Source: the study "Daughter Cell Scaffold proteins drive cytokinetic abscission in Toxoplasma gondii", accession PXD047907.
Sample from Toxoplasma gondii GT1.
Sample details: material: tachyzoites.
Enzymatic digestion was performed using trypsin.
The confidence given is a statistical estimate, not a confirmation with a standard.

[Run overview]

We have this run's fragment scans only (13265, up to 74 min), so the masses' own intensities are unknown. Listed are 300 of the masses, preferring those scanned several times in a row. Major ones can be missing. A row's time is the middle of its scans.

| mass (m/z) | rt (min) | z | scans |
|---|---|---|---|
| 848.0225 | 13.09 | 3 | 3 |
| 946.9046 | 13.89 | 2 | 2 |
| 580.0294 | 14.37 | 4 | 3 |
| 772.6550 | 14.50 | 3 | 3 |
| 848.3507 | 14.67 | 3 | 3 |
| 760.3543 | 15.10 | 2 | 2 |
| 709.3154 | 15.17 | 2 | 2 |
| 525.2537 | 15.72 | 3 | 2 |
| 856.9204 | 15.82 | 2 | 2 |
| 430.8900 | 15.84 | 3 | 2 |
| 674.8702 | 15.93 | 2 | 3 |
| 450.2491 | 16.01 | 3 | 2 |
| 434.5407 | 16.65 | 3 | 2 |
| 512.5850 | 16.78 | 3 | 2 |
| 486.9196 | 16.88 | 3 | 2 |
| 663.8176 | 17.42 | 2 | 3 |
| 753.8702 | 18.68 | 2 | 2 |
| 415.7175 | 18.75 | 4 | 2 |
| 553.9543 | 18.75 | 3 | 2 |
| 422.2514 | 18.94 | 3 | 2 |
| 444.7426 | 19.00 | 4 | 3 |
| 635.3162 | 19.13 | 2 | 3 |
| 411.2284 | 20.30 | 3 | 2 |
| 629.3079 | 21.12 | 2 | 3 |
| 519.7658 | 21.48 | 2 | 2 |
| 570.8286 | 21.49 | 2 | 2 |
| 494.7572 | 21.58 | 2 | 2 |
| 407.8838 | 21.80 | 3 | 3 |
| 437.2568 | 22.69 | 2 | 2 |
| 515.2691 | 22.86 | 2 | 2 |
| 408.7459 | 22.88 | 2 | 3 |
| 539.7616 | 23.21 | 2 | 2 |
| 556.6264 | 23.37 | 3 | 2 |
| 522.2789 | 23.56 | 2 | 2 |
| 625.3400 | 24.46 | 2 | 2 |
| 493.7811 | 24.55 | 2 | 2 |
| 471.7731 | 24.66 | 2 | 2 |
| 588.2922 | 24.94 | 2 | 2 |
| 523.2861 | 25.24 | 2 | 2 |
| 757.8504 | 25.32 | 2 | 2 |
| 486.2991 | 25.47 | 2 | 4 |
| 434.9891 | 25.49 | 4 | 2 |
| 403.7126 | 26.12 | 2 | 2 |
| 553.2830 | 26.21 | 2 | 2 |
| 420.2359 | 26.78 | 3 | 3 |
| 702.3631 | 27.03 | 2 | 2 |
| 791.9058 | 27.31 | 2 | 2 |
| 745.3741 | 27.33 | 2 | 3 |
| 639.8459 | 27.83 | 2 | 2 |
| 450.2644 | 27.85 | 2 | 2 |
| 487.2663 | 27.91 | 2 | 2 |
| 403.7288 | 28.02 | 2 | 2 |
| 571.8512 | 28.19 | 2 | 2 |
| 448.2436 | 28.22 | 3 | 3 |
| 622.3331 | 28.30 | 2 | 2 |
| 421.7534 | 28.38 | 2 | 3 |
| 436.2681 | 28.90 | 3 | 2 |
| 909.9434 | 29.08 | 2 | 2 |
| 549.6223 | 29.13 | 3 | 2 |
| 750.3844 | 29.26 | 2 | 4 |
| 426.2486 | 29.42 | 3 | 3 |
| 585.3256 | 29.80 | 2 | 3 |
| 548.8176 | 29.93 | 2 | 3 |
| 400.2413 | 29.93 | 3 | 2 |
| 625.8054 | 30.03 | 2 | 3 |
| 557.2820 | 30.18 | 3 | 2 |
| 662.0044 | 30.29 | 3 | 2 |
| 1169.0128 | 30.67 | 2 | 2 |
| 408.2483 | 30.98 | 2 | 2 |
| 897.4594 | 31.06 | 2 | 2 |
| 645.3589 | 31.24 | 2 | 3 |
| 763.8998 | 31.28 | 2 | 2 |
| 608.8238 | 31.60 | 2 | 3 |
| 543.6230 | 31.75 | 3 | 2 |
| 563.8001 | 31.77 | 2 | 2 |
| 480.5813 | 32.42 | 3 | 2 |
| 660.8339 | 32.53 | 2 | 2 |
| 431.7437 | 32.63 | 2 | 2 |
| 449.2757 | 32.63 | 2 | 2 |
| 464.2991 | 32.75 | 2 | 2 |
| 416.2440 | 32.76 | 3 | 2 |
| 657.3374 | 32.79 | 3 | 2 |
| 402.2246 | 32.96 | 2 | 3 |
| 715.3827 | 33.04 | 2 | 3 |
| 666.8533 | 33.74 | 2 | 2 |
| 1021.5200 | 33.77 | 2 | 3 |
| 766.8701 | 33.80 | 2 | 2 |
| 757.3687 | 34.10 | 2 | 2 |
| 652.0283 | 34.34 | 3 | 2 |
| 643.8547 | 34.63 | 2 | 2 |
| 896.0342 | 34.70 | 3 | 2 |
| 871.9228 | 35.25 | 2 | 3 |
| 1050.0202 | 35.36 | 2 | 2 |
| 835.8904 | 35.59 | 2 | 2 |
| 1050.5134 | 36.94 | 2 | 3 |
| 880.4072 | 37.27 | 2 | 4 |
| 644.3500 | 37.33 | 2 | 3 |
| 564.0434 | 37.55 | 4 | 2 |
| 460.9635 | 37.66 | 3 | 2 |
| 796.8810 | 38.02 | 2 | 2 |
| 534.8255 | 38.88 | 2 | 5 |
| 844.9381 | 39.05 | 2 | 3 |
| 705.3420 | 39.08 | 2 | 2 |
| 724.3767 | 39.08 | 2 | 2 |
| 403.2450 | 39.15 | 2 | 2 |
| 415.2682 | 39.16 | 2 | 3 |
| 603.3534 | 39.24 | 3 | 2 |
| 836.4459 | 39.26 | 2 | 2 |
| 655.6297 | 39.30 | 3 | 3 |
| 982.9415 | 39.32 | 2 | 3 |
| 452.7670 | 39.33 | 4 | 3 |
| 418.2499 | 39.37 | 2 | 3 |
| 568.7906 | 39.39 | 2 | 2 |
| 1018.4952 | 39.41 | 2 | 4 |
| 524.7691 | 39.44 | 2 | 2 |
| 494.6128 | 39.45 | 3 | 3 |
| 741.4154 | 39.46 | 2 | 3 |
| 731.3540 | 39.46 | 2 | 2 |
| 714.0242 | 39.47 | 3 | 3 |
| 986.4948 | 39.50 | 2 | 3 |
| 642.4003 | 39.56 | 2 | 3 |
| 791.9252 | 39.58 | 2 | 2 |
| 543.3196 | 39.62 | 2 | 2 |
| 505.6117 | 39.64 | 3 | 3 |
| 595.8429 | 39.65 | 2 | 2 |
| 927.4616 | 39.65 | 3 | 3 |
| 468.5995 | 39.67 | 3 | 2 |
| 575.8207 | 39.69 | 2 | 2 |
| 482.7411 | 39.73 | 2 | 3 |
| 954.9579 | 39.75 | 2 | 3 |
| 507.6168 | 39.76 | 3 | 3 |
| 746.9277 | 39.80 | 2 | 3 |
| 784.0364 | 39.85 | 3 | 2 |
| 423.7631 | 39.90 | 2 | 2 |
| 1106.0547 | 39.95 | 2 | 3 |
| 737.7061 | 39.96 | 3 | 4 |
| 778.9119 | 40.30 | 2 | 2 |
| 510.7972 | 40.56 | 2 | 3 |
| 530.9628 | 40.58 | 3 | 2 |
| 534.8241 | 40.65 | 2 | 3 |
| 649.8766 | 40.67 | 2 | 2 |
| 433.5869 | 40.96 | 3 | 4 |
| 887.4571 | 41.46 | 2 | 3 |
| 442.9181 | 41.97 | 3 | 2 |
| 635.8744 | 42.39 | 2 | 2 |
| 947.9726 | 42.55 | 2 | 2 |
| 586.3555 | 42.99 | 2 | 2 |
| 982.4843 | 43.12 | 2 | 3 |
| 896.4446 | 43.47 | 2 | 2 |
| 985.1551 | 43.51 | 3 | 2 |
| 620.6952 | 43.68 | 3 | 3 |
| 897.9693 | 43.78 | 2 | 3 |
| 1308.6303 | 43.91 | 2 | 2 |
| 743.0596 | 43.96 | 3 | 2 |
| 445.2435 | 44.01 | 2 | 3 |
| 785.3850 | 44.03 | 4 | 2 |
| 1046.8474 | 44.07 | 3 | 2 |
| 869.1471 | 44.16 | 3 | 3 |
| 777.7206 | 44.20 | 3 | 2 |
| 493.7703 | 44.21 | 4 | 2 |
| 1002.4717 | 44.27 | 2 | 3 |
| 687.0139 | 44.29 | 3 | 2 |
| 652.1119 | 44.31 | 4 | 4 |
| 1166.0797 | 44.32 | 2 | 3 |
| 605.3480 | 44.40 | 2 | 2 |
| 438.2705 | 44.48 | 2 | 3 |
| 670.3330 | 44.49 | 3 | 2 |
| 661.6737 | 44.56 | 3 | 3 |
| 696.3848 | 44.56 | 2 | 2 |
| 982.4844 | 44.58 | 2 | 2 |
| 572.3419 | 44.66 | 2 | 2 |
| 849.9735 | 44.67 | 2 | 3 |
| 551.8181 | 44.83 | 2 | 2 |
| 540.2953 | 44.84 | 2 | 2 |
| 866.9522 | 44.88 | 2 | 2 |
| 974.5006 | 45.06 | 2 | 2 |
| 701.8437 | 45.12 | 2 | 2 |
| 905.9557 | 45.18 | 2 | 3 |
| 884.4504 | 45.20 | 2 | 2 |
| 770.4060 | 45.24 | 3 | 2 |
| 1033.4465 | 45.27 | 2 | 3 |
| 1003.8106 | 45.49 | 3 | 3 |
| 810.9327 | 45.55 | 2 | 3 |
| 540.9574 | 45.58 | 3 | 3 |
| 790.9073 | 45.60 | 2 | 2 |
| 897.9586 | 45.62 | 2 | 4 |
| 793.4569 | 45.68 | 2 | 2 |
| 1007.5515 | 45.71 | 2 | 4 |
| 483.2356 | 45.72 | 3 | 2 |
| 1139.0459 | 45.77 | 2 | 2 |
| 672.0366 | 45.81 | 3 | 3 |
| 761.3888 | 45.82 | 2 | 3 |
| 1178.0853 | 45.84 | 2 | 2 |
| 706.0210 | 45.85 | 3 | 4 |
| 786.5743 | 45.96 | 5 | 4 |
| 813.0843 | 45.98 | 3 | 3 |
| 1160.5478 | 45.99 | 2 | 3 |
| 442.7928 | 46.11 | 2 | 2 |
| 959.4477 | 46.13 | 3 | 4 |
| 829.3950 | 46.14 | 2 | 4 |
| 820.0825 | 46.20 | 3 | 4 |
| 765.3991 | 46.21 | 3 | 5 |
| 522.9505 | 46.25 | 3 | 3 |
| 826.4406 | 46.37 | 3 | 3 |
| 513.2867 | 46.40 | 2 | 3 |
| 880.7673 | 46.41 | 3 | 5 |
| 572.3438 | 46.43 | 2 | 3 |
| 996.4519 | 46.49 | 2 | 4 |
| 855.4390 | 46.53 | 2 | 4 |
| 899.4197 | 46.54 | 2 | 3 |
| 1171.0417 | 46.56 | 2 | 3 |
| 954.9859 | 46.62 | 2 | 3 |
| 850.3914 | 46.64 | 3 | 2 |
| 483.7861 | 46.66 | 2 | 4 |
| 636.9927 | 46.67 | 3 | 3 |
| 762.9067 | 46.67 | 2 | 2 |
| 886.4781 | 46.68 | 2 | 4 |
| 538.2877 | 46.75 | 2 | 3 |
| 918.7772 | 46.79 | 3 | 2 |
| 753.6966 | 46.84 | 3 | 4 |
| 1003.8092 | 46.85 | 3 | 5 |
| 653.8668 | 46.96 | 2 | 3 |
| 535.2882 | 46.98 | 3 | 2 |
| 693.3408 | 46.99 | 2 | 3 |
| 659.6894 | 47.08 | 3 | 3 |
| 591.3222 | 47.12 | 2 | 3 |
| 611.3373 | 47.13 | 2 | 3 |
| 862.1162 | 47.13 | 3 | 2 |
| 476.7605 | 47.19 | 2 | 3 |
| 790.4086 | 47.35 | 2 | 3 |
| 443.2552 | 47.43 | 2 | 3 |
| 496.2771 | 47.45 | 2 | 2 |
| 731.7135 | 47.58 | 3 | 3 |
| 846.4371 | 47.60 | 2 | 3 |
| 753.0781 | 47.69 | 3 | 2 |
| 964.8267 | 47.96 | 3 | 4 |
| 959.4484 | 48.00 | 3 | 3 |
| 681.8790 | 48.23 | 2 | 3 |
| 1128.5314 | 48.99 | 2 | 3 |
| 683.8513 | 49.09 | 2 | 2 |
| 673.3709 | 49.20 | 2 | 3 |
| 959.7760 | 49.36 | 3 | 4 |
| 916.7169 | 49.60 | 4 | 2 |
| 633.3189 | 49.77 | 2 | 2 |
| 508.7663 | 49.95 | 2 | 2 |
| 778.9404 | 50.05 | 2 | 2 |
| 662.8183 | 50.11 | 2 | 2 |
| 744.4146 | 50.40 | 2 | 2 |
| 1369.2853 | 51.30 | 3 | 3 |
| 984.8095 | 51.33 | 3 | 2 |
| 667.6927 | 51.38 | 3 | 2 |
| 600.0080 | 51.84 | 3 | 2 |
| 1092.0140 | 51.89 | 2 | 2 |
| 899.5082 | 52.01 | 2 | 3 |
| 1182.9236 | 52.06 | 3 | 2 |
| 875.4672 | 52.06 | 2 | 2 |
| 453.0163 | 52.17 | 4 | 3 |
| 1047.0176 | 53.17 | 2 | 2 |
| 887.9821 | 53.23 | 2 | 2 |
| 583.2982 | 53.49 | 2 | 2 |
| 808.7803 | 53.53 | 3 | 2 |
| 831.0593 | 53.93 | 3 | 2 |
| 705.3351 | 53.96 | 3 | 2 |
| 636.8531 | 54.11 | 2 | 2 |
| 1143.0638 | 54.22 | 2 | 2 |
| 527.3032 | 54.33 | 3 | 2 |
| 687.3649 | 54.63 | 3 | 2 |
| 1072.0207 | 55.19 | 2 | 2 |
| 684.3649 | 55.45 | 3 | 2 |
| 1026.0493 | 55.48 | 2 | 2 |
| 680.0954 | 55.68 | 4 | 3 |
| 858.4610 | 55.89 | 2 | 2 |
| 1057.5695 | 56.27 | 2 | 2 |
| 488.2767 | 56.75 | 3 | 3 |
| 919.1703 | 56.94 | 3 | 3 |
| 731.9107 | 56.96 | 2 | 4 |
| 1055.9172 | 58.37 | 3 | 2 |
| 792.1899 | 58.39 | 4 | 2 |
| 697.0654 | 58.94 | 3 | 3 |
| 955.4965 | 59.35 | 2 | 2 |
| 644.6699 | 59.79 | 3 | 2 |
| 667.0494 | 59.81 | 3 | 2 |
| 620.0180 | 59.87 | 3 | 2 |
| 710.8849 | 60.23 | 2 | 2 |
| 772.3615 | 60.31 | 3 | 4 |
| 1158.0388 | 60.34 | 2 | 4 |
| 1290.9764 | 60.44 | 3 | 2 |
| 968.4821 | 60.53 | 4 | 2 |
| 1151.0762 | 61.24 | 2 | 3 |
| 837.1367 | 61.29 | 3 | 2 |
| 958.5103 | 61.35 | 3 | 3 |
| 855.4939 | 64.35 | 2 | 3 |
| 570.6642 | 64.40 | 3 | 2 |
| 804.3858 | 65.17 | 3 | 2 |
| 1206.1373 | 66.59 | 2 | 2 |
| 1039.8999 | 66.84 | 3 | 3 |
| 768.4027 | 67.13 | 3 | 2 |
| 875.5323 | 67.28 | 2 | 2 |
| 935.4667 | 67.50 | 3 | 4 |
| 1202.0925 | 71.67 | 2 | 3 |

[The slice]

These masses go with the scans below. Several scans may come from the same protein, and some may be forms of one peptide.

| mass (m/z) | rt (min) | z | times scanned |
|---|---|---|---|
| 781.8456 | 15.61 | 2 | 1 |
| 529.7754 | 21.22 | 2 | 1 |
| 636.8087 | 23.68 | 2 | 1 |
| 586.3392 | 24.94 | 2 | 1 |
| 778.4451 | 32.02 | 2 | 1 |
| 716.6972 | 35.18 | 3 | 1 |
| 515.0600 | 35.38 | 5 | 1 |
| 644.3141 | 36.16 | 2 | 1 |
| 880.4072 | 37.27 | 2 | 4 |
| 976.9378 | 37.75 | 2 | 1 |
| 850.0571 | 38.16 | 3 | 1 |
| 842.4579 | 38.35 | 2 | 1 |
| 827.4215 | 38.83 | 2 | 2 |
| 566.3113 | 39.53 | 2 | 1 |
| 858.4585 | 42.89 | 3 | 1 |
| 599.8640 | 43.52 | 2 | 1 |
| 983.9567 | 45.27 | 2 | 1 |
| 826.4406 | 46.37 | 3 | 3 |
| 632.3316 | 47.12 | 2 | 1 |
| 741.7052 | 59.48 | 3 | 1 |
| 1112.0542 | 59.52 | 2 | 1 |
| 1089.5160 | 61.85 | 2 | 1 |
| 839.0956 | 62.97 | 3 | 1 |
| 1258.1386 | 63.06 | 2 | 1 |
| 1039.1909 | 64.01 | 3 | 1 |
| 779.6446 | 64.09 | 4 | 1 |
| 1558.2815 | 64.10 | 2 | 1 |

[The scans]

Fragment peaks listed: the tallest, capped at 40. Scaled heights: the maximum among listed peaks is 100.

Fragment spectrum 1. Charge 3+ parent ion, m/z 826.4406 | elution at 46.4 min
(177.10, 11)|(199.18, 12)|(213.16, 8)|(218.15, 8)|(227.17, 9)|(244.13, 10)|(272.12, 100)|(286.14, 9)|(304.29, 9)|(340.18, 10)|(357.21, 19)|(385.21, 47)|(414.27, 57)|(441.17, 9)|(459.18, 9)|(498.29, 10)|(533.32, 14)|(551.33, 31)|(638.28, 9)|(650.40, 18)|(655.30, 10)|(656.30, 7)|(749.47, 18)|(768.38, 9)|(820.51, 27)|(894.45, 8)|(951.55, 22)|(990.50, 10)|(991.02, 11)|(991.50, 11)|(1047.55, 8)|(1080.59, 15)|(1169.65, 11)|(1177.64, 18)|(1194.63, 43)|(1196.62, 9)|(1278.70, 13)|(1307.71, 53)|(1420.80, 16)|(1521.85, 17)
Candidate sequences:
#1 GDVLITNDGATILNEMAVVHPVAK | high
Source protein: T-complex protein 1 subunit delta (TGGT1_272910, S7V3B1)
Peak annotations:
LI-CO internal	199.18
VL internal	213.16
y2	218.15
LI internal	227.17
a3	244.13
b3	272.12
a4	357.21
b4	385.21
y4	414.27
b5	498.29
y5	551.33
y6	650.40
y7	749.47
y8	820.51
y9	951.55
y19++	990.50
y10	1080.59
y11	1194.63
y12	1307.71
y13	1420.80
y14	1521.85

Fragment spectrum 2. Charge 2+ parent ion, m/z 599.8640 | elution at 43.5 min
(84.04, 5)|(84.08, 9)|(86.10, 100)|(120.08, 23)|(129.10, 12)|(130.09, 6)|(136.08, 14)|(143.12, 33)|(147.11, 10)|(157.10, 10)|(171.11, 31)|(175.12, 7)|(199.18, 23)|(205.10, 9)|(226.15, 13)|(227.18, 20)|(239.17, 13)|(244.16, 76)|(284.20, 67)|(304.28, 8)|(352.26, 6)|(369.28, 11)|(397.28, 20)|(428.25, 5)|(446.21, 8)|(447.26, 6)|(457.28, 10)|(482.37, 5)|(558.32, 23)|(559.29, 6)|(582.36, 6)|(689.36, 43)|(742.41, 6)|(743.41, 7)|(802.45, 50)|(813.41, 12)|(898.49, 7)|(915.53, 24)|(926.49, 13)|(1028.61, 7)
Candidate sequences:
#1 GILLLMTGGVPK | high
Source protein: DNA replication licensing factor MCM6 (TGGT1_219860, S7V1T5)
Peak annotations:
K-NH3 immonium	84.08
L/I immonium	86.10
y1-H2O	129.10
y1-NH3	130.09
a2	143.12
y1	147.11
GV internal	157.10
b2	171.11
IL-CO internal	199.18
y2-H2O	226.15
IL internal	227.18
y2	244.16
b3	284.20
a4	369.28
b4	397.28
y5	457.28
y6	558.32
y7	689.36
y8	802.45
y9	915.53
y10	1028.61

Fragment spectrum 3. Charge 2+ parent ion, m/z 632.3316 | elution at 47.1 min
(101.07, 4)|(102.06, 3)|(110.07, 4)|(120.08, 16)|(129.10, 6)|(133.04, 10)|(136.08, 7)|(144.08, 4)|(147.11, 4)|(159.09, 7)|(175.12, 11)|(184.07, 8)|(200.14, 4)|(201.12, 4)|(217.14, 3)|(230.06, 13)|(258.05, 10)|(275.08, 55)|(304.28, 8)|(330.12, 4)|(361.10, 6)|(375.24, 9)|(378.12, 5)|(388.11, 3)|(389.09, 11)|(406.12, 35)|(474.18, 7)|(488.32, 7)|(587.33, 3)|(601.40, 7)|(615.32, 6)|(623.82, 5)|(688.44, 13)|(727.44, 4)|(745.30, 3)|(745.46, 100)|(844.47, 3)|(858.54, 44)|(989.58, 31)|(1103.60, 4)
Candidate sequences:
#1 C[+57.0215]NMLGSLLSIR | high
Source protein: DNA replication licensing factor MCM6 (TGGT1_219860, S7V1T5)
Peak annotations:
a1	133.04
y1	175.12
SL internal	201.12
b2-NH3	258.05
b2	275.08
y3	375.24
a3	378.12
b3-H2O	388.11
b3-NH3	389.09
b3	406.12
y4	488.32
y5	601.40
precursor-NH3++	623.82
y6	688.44
y7-H2O	727.44
y7	745.46
y8	858.54
y9	989.58

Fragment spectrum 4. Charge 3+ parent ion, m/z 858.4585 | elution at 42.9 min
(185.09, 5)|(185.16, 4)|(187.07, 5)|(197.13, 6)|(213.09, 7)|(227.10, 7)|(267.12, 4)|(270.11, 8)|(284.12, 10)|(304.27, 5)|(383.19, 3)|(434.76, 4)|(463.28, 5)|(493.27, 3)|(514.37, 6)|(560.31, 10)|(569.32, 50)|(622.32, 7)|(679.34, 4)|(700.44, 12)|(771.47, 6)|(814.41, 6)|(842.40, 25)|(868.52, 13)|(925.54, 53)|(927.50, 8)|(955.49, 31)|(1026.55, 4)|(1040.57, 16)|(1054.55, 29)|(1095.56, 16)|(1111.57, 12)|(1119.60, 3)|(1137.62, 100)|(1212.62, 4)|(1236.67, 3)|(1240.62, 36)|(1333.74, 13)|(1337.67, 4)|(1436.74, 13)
Candidate sequences:
#1 LIEHEGYLVGEPVPDGPAGELLLR | high
Source protein: DNA replication licensing factor MCM6 (TGGT1_219860, S7V1T5)
Peak annotations:
PD-CO internal	185.09
EG internal	187.07
PV internal	197.13
PD internal	213.09
EP internal	227.10
PDG internal	270.11
GEP internal	284.12
VGEP internal	383.19
y8++	434.76
y9++	463.28
b4	493.27
y4	514.37
y11-H2O++	560.31
y11++	569.32
b5	622.32
b6	679.34
y6	700.44
y7	771.47
a7	814.41
b7	842.40
y8	868.52
y9	925.54
b8	955.49
a9	1026.55
y10	1040.57
b9	1054.55
b10	1111.57
y11	1137.62
a11	1212.62
b11	1240.62
y13	1333.74
b12	1337.67
b13	1436.74

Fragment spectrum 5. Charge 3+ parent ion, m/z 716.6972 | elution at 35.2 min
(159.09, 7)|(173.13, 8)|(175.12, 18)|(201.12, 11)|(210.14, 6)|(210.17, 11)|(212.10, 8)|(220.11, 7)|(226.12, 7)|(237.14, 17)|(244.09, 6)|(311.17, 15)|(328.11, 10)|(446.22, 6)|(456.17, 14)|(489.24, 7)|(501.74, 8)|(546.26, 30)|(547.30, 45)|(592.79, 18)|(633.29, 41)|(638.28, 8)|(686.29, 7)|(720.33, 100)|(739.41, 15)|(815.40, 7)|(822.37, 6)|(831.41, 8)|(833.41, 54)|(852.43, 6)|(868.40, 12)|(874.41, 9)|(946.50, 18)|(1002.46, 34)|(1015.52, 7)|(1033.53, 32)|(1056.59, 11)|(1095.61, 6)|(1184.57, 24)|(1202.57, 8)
Candidate sequences:
#1 VHPNVPDDQLSLLSSGANER | high
Source protein: DNA replication licensing factor MCM6 (TGGT1_219860, S7V1T5)
Peak annotations:
LS-CO internal	173.13
y1	175.12
LS internal	201.12
PN internal	212.10
b2	237.14
DQ internal	244.09
PNV internal	311.17
PDD internal	328.11
PDDQ internal	456.17
y4	489.24
b9++	501.74
y5	546.26
b5	547.30
b11-H2O++	592.79
y6	633.29
PNVPDD internal	638.28
y7	720.33
y8-H2O	815.40
y8	833.41
b8	874.41
y9	946.50
b9	1002.46
y10-H2O	1015.52
y10	1033.53
b11-H2O	1184.57

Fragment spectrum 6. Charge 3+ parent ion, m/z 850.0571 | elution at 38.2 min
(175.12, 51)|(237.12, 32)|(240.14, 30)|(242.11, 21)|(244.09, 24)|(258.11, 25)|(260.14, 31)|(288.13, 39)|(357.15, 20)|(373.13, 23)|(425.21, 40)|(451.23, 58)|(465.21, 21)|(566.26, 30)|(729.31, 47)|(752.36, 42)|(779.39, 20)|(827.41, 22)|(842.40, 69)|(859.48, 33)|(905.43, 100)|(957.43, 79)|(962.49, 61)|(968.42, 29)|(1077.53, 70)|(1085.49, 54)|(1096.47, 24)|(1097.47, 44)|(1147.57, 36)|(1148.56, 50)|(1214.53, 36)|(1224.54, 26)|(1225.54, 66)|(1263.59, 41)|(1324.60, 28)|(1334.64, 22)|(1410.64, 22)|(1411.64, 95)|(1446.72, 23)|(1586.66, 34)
Candidate sequences:
#1 GQREEEIDQEADADLPSVDFER | high
Source protein: DNA replication licensing factor MCM6 (TGGT1_219860, S7V1T5)
Peak annotations:
y1	175.12
DQ internal	244.09
QE internal	258.11
DQE internal	373.13
y7++	425.21
y3	451.23
y4	566.26
b6	729.31
y6	752.36
b7	842.40
b8	957.43
y8	962.49
y9	1077.53
b9	1085.49
y10	1148.56
b10	1214.53
y11	1263.59
b14	1586.66

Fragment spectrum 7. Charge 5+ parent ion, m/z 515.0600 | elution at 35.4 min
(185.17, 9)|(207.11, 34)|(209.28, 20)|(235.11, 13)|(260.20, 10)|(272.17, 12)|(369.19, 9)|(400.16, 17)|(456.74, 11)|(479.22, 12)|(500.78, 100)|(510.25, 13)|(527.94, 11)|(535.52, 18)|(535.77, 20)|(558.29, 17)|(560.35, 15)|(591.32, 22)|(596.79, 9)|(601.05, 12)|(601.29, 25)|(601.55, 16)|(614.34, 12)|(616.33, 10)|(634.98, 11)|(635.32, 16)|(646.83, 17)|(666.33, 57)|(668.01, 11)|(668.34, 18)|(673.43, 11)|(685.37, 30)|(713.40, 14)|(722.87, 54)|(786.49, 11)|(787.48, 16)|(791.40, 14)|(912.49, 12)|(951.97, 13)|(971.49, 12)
Candidate sequences:
#1 AVFDHVASYHLTDDAREEVLQR | fairly high
Source protein: DNA replication licensing factor MCM6 (TGGT1_219860, S7V1T5)
Peak annotations:
FDH internal	400.16
y7-NH3++	456.74
y8++	500.78
y13+++	527.94
y9++	558.29
y16+++	634.98
y16+++ isotope	635.32
y11++	666.33
y17+++	668.01
y17+++ isotope	668.34
y12++	722.87
y13++	791.40
y7-NH3	912.49
y16++	951.97

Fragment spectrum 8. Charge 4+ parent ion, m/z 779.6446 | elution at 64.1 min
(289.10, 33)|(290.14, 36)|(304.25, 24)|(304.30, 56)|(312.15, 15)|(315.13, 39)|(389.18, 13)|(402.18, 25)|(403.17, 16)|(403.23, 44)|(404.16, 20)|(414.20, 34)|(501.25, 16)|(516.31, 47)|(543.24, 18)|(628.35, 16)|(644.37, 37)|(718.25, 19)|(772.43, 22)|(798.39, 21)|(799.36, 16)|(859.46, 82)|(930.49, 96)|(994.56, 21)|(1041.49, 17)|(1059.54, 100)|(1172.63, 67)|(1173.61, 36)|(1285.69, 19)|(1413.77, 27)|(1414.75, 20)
Candidate sequences:
#1 AQDVEAGDGTTSVVVLC[+57.0215]GALLEASQQLLDR | fairly high
Source protein: T-complex protein 1 subunit delta (TGGT1_272910, S7V3B1)
Peak annotations:
C[+57.0215]GA internal	289.10
y2	290.14
b3	315.13
LC[+57.0215]GA internal	402.18
y3	403.23
b4	414.20
y4	516.31
b5	543.24
y5	644.37
y6	772.43
y7	859.46
y8	930.49
y9	1059.54
y10	1172.63
y11	1285.69
y13	1413.77

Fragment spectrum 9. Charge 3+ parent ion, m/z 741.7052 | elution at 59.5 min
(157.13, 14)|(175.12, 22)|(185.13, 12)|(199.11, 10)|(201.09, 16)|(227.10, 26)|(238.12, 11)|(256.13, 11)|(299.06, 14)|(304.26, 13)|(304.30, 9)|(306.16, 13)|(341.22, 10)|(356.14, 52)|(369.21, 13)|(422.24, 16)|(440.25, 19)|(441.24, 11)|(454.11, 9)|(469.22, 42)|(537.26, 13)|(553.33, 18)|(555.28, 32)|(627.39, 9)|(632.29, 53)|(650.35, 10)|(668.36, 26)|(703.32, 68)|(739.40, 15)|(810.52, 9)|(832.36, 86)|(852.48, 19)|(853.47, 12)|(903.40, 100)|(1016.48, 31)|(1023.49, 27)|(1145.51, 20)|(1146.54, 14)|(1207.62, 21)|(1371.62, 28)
Candidate sequences:
#1 LAPSAIADLPEEIAEAYYMR | high
Source protein: DNA replication licensing factor MCM6 (TGGT1_219860, S7V1T5)
Peak annotations:
a2	157.13
y1	175.12
b2	185.13
PE-CO internal	199.11
AE internal	201.09
PE internal	227.10
APS-H2O internal	238.12
APS internal	256.13
y2	306.16
a4	341.22
PEE internal	356.14
b4	369.21
b5-H2O	422.24
b5	440.25
y3	469.22
b6	553.33
PSAIAD internal	555.28
y4	632.29
y5	703.32
b8	739.40
y6	832.36
b9	852.48
y7	903.40
y8	1016.48
b12	1207.62
y11	1371.62

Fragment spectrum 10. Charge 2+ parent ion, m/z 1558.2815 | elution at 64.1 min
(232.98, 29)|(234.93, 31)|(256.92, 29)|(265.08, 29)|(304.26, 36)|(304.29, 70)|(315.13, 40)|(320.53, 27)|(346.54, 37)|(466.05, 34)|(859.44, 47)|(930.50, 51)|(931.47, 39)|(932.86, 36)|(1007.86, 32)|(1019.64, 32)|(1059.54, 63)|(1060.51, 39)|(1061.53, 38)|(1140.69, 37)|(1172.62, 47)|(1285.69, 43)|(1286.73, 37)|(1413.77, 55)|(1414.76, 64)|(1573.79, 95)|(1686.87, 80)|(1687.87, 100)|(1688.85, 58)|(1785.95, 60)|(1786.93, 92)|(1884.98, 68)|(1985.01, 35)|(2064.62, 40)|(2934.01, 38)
The same neutral mass as scan 8, in a different charge state and at about the same time. Shared peaks include scan 8's b3, y8, y9, y10, y11 and y13.
Candidate sequences:
#1 AQDVEAGDGTTSVVVLC[+57.0215]GALLEASQQLLDR | fairly high
Source protein: T-complex protein 1 subunit delta (TGGT1_272910, S7V3B1)
Peak annotations:
b3	315.13
y8	930.50
y9	1059.54
y10	1172.62
y11	1285.69
y13	1413.77
y14	1573.79
y15	1686.87
y15 isotope	1687.87
y16	1785.95
y16 isotope	1786.93

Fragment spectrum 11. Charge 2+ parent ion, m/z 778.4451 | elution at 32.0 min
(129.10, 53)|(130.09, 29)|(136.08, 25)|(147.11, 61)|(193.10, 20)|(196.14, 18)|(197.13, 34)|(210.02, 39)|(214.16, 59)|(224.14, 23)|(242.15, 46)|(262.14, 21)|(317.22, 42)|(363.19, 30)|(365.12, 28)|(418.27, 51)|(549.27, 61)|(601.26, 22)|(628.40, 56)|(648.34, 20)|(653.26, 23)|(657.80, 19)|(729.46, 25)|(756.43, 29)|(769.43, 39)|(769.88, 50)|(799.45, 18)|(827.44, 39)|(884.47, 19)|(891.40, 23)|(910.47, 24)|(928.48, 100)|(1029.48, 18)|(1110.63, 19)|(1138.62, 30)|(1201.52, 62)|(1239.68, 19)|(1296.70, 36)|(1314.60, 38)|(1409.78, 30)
Candidate sequences:
#1 RNEASLGVTPLTGLK | fairly high
Source protein: DNA replication licensing factor MCM6 (TGGT1_219860, S7V1T5)
Peak annotations:
y1-H2O	129.10
y1-NH3	130.09
y1	147.11
y3	317.22
y4	418.27
y6	628.40
y7	729.46
a8	799.45
b8	827.44
b9-H2O	910.47
b9	928.48
a11	1110.63
b11	1138.62
b12	1239.68
b13	1296.70
b14	1409.78
Probable second peptide in the scan: QLIGDDEHVWTDK/2 at m/z 778.37, with b2 242.15, y2 262.14, y3 363.19, y4 549.27, y5 648.34, y10 1201.52, y11 1314.60

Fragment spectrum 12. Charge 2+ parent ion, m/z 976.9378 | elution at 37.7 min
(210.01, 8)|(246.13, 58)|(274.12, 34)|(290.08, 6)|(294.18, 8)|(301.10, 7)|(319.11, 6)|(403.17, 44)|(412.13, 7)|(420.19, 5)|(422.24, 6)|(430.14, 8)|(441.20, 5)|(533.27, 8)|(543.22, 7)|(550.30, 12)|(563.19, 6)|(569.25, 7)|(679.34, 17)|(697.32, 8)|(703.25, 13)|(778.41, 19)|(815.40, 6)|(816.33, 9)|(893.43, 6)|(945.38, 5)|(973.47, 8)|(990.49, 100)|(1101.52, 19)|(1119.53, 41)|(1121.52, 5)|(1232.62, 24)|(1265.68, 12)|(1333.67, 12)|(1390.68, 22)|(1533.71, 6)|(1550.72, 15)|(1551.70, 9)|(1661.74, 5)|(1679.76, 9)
Candidate sequences:
#1 C[+57.0215]LEC[+57.0215]GTIEPDVEQQFK | high
Source protein: DNA replication licensing factor MCM6 (TGGT1_219860, S7V1T5)
Peak annotations:
a2	246.13
b2	274.12
EC[+57.0215] internal	290.08
y2	294.18
C[+57.0215]GT-H2O internal	301.10
C[+57.0215]GT internal	319.11
b3	403.17
y3	422.24
EPDV internal	441.20
y4-NH3	533.27
y4	550.30
b4	563.19
PDVEQ internal	569.25
y5	679.34
PDVEQQ internal	697.32
b6-H2O	703.25
y6	778.41
b7-H2O	816.33
b8-H2O	945.38
y8-NH3	973.47
y8	990.49
y9-H2O	1101.52
y9	1119.53
y10	1232.62
y11	1333.67
y12	1390.68
y13	1550.72
y14-H2O	1661.74
y14	1679.76

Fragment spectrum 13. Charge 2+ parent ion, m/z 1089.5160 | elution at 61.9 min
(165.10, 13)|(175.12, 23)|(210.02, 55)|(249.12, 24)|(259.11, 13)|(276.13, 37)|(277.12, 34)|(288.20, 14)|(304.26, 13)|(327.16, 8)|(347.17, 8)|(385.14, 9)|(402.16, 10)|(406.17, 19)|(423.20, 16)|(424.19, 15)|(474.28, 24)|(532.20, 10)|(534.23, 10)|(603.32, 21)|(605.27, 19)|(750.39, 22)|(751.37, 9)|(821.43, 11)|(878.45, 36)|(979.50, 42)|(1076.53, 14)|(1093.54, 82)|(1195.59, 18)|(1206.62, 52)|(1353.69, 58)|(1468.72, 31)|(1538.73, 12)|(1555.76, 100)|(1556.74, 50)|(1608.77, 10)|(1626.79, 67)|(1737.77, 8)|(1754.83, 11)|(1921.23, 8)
Candidate sequences:
#1 EFFQASDFLNTGAFEWLR | high
Source protein: DNA replication licensing factor MCM6 (TGGT1_219860, S7V1T5)
Peak annotations:
y1	175.12
a2	249.12
b2-H2O	259.11
FQ internal	276.13
b2	277.12
y2	288.20
QASD internal	402.16
b3-H2O	406.17
FFQ internal	423.20
b3	424.19
y3	474.28
b4-H2O	534.23
y4	603.32
b5-H2O	605.27
y5	750.39
y6	821.43
y7	878.45
y8	979.50
y9-NH3	1076.53
y9	1093.54
y10	1206.62
y11	1353.69
y12	1468.72
y13-NH3	1538.73
y13	1555.76
y14-H2O	1608.77
y14	1626.79
y15	1754.83

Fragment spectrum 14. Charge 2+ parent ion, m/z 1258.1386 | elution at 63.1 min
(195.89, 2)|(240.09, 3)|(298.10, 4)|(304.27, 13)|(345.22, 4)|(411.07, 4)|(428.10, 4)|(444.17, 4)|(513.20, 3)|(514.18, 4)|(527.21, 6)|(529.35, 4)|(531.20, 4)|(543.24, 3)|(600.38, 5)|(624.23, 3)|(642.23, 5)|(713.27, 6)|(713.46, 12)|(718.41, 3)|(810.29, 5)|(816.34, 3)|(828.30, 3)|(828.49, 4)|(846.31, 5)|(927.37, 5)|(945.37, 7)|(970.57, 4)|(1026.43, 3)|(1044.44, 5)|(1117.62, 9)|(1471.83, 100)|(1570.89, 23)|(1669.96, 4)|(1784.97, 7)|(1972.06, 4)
Candidate sequences:
#1 EGEQTDADVVPASVFAADLAALGLR | high
Source protein: RRM domain-containing protein (TGGT1_310570, S7UT45)
Peak annotations:
b3-H2O	298.10
y3	345.22
b4	444.17
b5-H2O	527.21
y5	529.35
y6	600.38
b6-H2O	642.23
b7-H2O	713.27
y7	713.46
b8-H2O	828.30
y8	828.49
b8	846.31
b9-H2O	927.37
b9	945.37
y10	970.57
b10-H2O	1026.43
b10	1044.44
y11	1117.62
y15	1471.83
y16	1570.89
y17	1669.96
y18	1784.97

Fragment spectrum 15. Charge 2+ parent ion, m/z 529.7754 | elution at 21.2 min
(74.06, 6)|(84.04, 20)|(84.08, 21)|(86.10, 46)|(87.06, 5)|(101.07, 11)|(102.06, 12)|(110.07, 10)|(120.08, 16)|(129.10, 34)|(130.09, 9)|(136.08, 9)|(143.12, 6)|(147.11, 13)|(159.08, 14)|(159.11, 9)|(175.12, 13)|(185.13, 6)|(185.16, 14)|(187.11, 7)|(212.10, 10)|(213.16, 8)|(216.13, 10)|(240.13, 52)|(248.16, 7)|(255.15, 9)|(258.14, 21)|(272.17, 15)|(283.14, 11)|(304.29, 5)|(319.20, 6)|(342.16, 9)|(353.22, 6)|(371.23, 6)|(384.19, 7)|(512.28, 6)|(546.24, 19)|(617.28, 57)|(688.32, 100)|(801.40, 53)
Candidate sequences:
#1 ASVLAAC[+57.0215]NPR | high
Source protein: DNA replication licensing factor MCM6 (TGGT1_219860, S7V1T5)
Peak annotations:
L/I immonium	86.10
N immonium	87.06
b2	159.08
SV-CO internal	159.11
y1	175.12
LA internal	185.13
VL-CO internal	185.16
SV internal	187.11
NP internal	212.10
VL internal	213.16
b3-H2O	240.13
y2-NH3	255.15
b3	258.14
y2	272.17
b4-H2O	353.22
b4	371.23
y4	546.24
y5	617.28
y6	688.32
y7	801.40

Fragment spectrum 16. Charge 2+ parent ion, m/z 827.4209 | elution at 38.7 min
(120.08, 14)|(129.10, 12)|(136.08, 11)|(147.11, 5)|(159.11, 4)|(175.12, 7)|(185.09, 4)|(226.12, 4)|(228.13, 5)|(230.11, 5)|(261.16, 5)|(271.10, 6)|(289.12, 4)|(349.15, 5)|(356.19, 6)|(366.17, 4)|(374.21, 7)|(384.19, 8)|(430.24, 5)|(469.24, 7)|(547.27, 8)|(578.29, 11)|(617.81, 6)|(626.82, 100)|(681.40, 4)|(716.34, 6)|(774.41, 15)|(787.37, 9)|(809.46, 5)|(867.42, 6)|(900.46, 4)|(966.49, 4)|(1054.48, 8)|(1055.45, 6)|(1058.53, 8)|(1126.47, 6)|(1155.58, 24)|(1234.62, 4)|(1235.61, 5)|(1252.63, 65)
Candidate sequences:
#1 GSGSLPPGTIASSFGYR | high
Source protein: DNA replication licensing factor MCM6 (TGGT1_219860, S7V1T5)
Peak annotations:
F immonium	120.08
Y immonium	136.08
y1	175.12
b4-H2O	271.10
b4	289.12
b5-H2O	384.19
y11++	578.29
y12-H2O++	617.81
y12++	626.82
y6	716.34
y7	787.37
y8	900.46
y10	1058.53
y11	1155.58
y12-H2O	1234.62
y12-NH3	1235.61
y12	1252.63

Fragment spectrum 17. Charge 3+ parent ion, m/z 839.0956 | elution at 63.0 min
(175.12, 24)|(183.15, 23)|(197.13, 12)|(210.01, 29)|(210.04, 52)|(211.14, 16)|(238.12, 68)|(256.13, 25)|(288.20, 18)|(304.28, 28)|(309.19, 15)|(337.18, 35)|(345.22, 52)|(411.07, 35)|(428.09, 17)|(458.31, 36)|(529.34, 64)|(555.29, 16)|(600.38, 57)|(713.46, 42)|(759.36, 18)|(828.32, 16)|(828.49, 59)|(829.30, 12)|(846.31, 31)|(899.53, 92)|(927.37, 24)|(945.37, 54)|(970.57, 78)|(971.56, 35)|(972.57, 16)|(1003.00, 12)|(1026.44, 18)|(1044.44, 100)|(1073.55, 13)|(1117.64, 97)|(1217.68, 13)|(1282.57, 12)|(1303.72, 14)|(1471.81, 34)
Same neutral mass as scan 14, in a different charge state and at about the same time. Shared peaks include that scan's y3, y5, y6, y7, y8, y10, y11 and y15.
Candidate sequences:
#1 EGEQTDADVVPASVFAADLAALGLR | high
Source protein: RRM domain-containing protein (TGGT1_310570, S7UT45)
Peak annotations:
y1	175.12
VP internal	197.13
PAS-H2O internal	238.12
PAS internal	256.13
y2	288.20
y3	345.22
y4	458.31
y5	529.34
y6	600.38
y7	713.46
y8	828.49
b8-NH3	829.30
b8	846.31
y9	899.53
b9-H2O	927.37
b9	945.37
y10	970.57
b10-H2O	1026.44
b10	1044.44
y11	1117.64
y13	1303.72
y15	1471.81

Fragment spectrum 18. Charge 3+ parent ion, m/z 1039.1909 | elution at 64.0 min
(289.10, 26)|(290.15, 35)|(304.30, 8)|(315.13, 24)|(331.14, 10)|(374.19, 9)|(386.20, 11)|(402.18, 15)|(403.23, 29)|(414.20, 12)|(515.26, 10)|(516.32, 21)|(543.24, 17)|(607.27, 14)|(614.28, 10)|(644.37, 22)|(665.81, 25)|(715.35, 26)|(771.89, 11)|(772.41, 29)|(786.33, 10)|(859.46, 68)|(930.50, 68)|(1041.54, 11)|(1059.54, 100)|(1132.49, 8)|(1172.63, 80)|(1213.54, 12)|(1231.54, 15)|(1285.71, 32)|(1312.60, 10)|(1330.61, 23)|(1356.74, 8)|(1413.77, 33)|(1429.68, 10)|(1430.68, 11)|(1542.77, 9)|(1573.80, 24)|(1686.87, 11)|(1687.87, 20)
Same neutral mass as scan 8, at another charge and at about the same time. Shared peaks include that scan's y4, y5, y7, y8, y9, y10, y11 and y13.
Candidate sequences:
#1 AQDVEAGDGTTSVVVLC[+57.0215]GALLEASQQLLDR | high
Source protein: T-complex protein 1 subunit delta (TGGT1_272910, S7V3B1)
Peak annotations:
C[+57.0215]GA internal	289.10
y2	290.15
b3	315.13
LC[+57.0215]G internal	331.14
y3-NH3	386.20
LC[+57.0215]GA internal	402.18
y3	403.23
b4	414.20
y4	516.32
b5	543.24
b6	614.28
y5	644.37
b8	786.33
y7	859.46
y8	930.50
y9-H2O	1041.54
y9	1059.54
y10	1172.63
b13-H2O	1213.54
b13	1231.54
y11	1285.71
b14-H2O	1312.60
b14	1330.61
y12	1356.74
y13	1413.77
b15	1429.68
b15 isotope	1430.68
b16	1542.77
y14	1573.80
y15	1686.87
y15 isotope	1687.87

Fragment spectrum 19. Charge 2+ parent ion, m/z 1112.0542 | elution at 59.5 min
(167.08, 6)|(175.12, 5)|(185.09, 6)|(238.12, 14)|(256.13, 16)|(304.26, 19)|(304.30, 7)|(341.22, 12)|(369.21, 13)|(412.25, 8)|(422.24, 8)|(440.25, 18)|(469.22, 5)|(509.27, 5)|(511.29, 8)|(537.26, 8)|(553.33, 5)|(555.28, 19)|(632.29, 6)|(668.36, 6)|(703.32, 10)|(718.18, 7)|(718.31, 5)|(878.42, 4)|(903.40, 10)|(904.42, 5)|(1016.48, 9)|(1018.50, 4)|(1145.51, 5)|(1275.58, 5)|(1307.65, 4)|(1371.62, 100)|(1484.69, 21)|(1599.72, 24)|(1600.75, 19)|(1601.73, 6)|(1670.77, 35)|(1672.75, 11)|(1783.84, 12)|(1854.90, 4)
Same neutral mass as scan 9, in a different charge state and at about the same time. The peaks in common include scan 9's b6, y1, y3, y4, y5, y7, y8 and y11.
Candidate sequences:
#1 LAPSAIADLPEEIAEAYYMR | high
Source protein: DNA replication licensing factor MCM6 (TGGT1_219860, S7V1T5)
Peak annotations:
PS-H2O internal	167.08
y1	175.12
PS internal	185.09
APS-H2O internal	238.12
APS internal	256.13
a4	341.22
b4	369.21
a5	412.25
b5-H2O	422.24
b5	440.25
y3	469.22
b6	553.33
PSAIAD internal	555.28
y4	632.29
y5	703.32
y7	903.40
y8	1016.48
y9	1145.51
y11	1371.62
y12	1484.69
y13	1599.72
y14	1670.77
y15	1783.84
y16	1854.90

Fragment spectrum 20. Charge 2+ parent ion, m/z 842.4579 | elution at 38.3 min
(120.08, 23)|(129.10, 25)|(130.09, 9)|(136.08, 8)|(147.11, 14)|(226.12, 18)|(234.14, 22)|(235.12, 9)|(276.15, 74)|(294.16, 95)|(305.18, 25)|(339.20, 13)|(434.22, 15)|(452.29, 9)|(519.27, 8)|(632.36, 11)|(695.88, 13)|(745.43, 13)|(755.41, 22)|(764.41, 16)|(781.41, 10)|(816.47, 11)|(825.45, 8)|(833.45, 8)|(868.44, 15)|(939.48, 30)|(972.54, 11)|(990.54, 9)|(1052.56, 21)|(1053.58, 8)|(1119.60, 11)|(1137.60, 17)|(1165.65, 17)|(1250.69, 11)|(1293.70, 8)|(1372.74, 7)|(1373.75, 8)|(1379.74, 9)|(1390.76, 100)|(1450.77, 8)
Candidate sequences:
#1 GVHPQLIASSFLEASK | high
Source protein: T-complex protein 1 subunit delta (TGGT1_272910, S7V3B1)
Peak annotations:
F immonium	120.08
a2	129.10
y1-NH3	130.09
y1	147.11
PQ internal	226.12
y2	234.14
HP internal	235.12
b3-H2O	276.15
b3	294.16
y3	305.18
PQL internal	339.20
y4	434.22
PQLI internal	452.29
b5	519.27
y13++	695.88
b7	745.43
y14-H2O++	755.41
y14++	764.41
y7	781.41
b8	816.47
precursor-H2O++	833.45
y8	868.44
y9	939.48
b10-H2O	972.54
b10	990.54
y10	1052.56
b11-H2O	1119.60
b11	1137.60
y11	1165.65
b12	1250.69
y12	1293.70
y13-H2O	1372.74
y13-H2O isotope	1373.75
b13	1379.74
y13	1390.76
b14	1450.77

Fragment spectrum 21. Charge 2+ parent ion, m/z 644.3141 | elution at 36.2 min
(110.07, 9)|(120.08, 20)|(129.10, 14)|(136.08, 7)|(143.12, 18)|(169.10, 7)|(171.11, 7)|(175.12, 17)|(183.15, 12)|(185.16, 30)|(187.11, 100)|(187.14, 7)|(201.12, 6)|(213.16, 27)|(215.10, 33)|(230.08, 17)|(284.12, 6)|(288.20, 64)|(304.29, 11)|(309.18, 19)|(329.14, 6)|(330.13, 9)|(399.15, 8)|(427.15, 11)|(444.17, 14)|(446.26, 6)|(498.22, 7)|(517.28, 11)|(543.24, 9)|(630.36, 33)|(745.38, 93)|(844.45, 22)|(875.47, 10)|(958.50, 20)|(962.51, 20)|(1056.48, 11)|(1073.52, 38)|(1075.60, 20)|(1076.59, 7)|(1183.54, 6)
Candidate sequences:
#1 DVDNVDLNDIR | high
Source protein: T-complex protein 1 subunit delta (TGGT1_272910, S7V3B1)
Peak annotations:
y1	175.12
a2	187.11
b2	215.10
DN internal	230.08
y2	288.20
VDN internal	329.14
b3	330.13
b4-NH3	427.15
b4	444.17
y4	517.28
b5	543.24
y5	630.36
y6	745.38
y7	844.45
y8	958.50
y9	1073.52

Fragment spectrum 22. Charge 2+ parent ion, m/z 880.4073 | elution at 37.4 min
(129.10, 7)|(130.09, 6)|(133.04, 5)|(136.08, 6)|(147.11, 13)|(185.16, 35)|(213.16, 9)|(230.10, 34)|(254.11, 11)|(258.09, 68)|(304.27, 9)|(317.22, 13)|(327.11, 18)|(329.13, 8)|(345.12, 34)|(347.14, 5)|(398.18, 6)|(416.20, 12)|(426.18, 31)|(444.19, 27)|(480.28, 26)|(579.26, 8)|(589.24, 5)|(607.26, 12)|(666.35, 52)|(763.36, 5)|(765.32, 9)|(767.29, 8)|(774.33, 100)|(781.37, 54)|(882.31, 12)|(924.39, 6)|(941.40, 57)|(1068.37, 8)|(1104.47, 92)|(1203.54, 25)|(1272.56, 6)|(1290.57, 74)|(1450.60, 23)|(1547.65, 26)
Candidate sequences: no peptide assigned

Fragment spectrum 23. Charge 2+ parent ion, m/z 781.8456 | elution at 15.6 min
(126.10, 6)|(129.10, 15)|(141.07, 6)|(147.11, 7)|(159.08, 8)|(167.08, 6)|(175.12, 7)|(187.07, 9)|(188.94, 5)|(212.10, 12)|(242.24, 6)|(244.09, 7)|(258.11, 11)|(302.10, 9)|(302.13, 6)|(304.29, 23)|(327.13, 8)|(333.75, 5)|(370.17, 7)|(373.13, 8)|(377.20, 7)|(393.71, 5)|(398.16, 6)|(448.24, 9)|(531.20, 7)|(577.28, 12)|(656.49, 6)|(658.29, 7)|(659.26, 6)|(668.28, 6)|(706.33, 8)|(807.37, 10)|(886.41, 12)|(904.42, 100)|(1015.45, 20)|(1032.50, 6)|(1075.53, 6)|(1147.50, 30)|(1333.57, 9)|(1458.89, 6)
Candidate sequences:
#1 ASAGEDQPTEEATEK | high
Source protein: Uncharacterized protein (TGGT1_244300, S7UEL2)
Peak annotations:
y1-H2O	129.10
b2-H2O	141.07
y1	147.11
b2	159.08
GE internal	187.07
b3-H2O	212.10
DQ internal	244.09
AGE internal	258.11
GED internal	302.10
EAT internal	302.13
EDQ internal	373.13
y3	377.20
b5-H2O	398.16
y4	448.24
b6	531.20
y5	577.28
y12-H2O++	658.29
b7	659.26
y6	706.33
y7	807.37
y8-H2O	886.41
y8	904.42
y9-NH3	1015.45
y10	1147.50
y12	1333.57

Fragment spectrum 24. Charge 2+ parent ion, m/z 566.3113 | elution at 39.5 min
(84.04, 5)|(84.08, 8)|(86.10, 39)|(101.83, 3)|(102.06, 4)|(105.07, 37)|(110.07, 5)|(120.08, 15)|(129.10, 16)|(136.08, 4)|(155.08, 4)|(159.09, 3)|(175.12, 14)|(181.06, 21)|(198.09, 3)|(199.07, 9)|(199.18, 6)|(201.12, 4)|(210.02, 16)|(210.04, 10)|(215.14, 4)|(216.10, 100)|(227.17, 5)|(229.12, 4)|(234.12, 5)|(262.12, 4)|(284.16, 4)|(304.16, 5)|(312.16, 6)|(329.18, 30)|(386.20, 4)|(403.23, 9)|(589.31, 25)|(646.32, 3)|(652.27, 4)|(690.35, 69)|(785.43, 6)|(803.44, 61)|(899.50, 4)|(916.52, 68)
Candidate sequences:
#1 SQLLTWVER | high
Source protein: DNA replication licensing factor MCM6 (TGGT1_219860, S7V1T5)
Peak annotations:
E-H2O immonium	84.04
L/I immonium	86.10
E immonium	102.06
W immonium	159.09
y1	175.12
b2-H2O	198.09
b2-NH3	199.07
LL-CO internal	199.18
VE-CO internal	201.12
LT internal	215.14
b2	216.10
LL internal	227.17
VE internal	229.12
y2	304.16
b3-NH3	312.16
b3	329.18
y3-NH3	386.20
y3	403.23
y4	589.31
y5	690.35
y6-H2O	785.43
y6	803.44
y7-NH3	899.50
y7	916.52

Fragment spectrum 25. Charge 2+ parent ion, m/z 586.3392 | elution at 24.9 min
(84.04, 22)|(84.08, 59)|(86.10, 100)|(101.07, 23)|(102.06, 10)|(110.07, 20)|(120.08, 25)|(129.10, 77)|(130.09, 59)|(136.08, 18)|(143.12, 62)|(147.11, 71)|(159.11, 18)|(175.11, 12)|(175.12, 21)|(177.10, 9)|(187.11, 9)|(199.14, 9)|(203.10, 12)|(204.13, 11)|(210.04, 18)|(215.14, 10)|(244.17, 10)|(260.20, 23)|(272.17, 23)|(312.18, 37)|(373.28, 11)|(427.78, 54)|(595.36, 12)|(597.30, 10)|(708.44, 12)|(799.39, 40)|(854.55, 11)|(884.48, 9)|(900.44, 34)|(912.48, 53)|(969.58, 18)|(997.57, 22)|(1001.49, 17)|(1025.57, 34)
Candidate sequences:
#1 TTDVRPELLK | high
Source protein: DNA replication licensing factor MCM6 (TGGT1_219860, S7V1T5)
Peak annotations:
E-H2O immonium	84.04
K-NH3 immonium	84.08
L/I immonium	86.10
E immonium	102.06
y1-H2O	129.10
y1-NH3	130.09
y1	147.11
a2	175.11
b2	203.10
y2	260.20
y3	373.28
y7++	427.78
b7	799.39
y7	854.55
a8	884.48
b8	912.48
y8	969.58
a9	997.57
b9	1025.57

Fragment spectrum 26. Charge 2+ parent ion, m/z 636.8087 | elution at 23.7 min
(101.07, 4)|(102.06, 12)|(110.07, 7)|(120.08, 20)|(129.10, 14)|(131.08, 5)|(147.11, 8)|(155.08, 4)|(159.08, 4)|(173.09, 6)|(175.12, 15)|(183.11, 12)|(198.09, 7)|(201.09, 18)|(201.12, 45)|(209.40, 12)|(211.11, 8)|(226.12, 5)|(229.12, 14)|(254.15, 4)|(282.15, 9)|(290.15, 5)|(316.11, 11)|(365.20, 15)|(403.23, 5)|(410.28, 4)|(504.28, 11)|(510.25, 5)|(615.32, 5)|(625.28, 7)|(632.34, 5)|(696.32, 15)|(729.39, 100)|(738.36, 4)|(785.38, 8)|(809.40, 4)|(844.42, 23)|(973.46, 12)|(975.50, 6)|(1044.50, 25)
Candidate sequences:
#1 EVAEDPQTLDR | high
Source protein: DNA replication licensing factor MCM6 (TGGT1_219860, S7V1T5)
Peak annotations:
Q immonium	101.07
a1	102.06
AE-CO internal	173.09
y1	175.12
AE internal	201.09
a2	201.12
b2-H2O	211.11
PQ internal	226.12
b2	229.12
b3-H2O	282.15
y2	290.15
AED internal	316.11
y6++	365.20
y3	403.23
y4	504.28
y5-NH3	615.32
y5	632.34
y6	729.39
y7	844.42
y8	973.46
y9	1044.50

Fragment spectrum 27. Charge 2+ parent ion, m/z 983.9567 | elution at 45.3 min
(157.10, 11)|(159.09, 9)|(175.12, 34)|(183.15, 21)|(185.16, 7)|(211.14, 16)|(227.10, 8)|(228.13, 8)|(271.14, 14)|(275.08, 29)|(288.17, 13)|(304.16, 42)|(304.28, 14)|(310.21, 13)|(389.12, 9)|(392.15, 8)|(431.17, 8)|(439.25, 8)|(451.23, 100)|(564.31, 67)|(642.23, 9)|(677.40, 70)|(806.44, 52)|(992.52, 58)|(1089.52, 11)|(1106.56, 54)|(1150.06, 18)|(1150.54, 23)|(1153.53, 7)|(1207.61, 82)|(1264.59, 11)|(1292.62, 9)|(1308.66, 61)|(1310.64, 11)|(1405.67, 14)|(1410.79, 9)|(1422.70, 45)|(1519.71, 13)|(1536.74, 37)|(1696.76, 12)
Candidate sequences:
#1 GVNC[+57.0215]NNTTNWELLFER | high
Source protein: DNA replication licensing factor MCM6 (TGGT1_219860, S7V1T5)
Peak annotations:
b2	157.10
W immonium	159.09
y1	175.12
b3	271.14
NC[+57.0215] internal	275.08
y2	304.16
NC[+57.0215]N internal	389.12
b4	431.17
y3	451.23
y4	564.31
b6-NH3	642.23
y5	677.40
y6	806.44
y7	992.52
y8	1106.56
y9	1207.61
y10	1308.66
y11-NH3	1405.67
y11	1422.70
y12-NH3	1519.71
y12	1536.74
y13	1696.76

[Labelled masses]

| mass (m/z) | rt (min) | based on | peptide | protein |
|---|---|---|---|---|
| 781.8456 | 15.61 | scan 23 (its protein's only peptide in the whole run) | ASAGEDQPTEEATEK | Uncharacterized protein (S7UEL2) (rests on one peptide) |
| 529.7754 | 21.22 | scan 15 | ASVLAAC[+57.0215]NPR | DNA replication licensing factor MCM6 (S7V1T5) |
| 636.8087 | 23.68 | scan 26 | EVAEDPQTLDR | DNA replication licensing factor MCM6 (S7V1T5) |
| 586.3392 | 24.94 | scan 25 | TTDVRPELLK | DNA replication licensing factor MCM6 (S7V1T5) |
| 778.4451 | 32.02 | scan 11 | RNEASLGVTPLTGLK | DNA replication licensing factor MCM6 (S7V1T5) |
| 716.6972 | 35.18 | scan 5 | VHPNVPDDQLSLLSSGANER | DNA replication licensing factor MCM6 (S7V1T5) |
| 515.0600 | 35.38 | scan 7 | AVFDHVASYHLTDDAREEVLQR | DNA replication licensing factor MCM6 (S7V1T5) |
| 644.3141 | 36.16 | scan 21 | DVDNVDLNDIR | T-complex protein 1 subunit delta (S7V3B1) |
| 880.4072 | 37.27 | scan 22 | unknown | - |
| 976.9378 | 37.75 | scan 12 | C[+57.0215]LEC[+57.0215]GTIEPDVEQQFK | DNA replication licensing factor MCM6 (S7V1T5) |
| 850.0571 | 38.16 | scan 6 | GQREEEIDQEADADLPSVDFER | DNA replication licensing factor MCM6 (S7V1T5) |
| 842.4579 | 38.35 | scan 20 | GVHPQLIASSFLEASK | T-complex protein 1 subunit delta (S7V3B1) |
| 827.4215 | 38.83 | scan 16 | GSGSLPPGTIASSFGYR | DNA replication licensing factor MCM6 (S7V1T5) |
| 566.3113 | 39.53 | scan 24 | SQLLTWVER | DNA replication licensing factor MCM6 (S7V1T5) |
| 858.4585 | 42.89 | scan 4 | LIEHEGYLVGEPVPDGPAGELLLR | DNA replication licensing factor MCM6 (S7V1T5) |
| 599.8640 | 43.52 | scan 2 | GILLLMTGGVPK | DNA replication licensing factor MCM6 (S7V1T5) |
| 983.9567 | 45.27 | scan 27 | GVNC[+57.0215]NNTTNWELLFER | DNA replication licensing factor MCM6 (S7V1T5) |
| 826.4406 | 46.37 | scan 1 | GDVLITNDGATILNEMAVVHPVAK | T-complex protein 1 subunit delta (S7V3B1) |
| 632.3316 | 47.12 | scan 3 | C[+57.0215]NMLGSLLSIR | DNA replication licensing factor MCM6 (S7V1T5) |
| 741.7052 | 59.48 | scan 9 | LAPSAIADLPEEIAEAYYMR | DNA replication licensing factor MCM6 (S7V1T5) |
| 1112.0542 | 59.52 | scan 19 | LAPSAIADLPEEIAEAYYMR | DNA replication licensing factor MCM6 (S7V1T5) |
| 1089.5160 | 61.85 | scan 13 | EFFQASDFLNTGAFEWLR | DNA replication licensing factor MCM6 (S7V1T5) |
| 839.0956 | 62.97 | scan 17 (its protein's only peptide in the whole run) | EGEQTDADVVPASVFAADLAALGLR | RRM domain-containing protein (S7UT45) (rests on one peptide) |
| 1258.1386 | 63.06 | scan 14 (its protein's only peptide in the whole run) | EGEQTDADVVPASVFAADLAALGLR | RRM domain-containing protein (S7UT45) (rests on one peptide) |
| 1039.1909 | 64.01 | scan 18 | AQDVEAGDGTTSVVVLC[+57.0215]GALLEASQQLLDR | T-complex protein 1 subunit delta (S7V3B1) |
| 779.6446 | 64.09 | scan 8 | AQDVEAGDGTTSVVVLC[+57.0215]GALLEASQQLLDR | T-complex protein 1 subunit delta (S7V3B1) |
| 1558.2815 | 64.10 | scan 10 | AQDVEAGDGTTSVVVLC[+57.0215]GALLEASQQLLDR | T-complex protein 1 subunit delta (S7V3B1) |

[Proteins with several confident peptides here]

- Scans 1, 8, 10, 18, 20 and 21: 4 peptides of T-complex protein 1 subunit delta (TGGT1_272910, S7V3B1). These scans cover residues 66-89, 97-142 and 200-210 of its 542 residues.
- Scans 2, 3, 4, 5, 6, 7, 9, 11, 12, 13, 15, 16, 19, 24, 25, 26 and 27: 16 peptides of DNA replication licensing factor MCM6 (TGGT1_219860, S7V1T5). These scans cover residues 104-123, 218-228, 234-243, 248-263, 272-287, 362-376, 412-440, 458-469, 493-501, 587-596, 637-658, 879-939 and 948-969 of its 972 residues.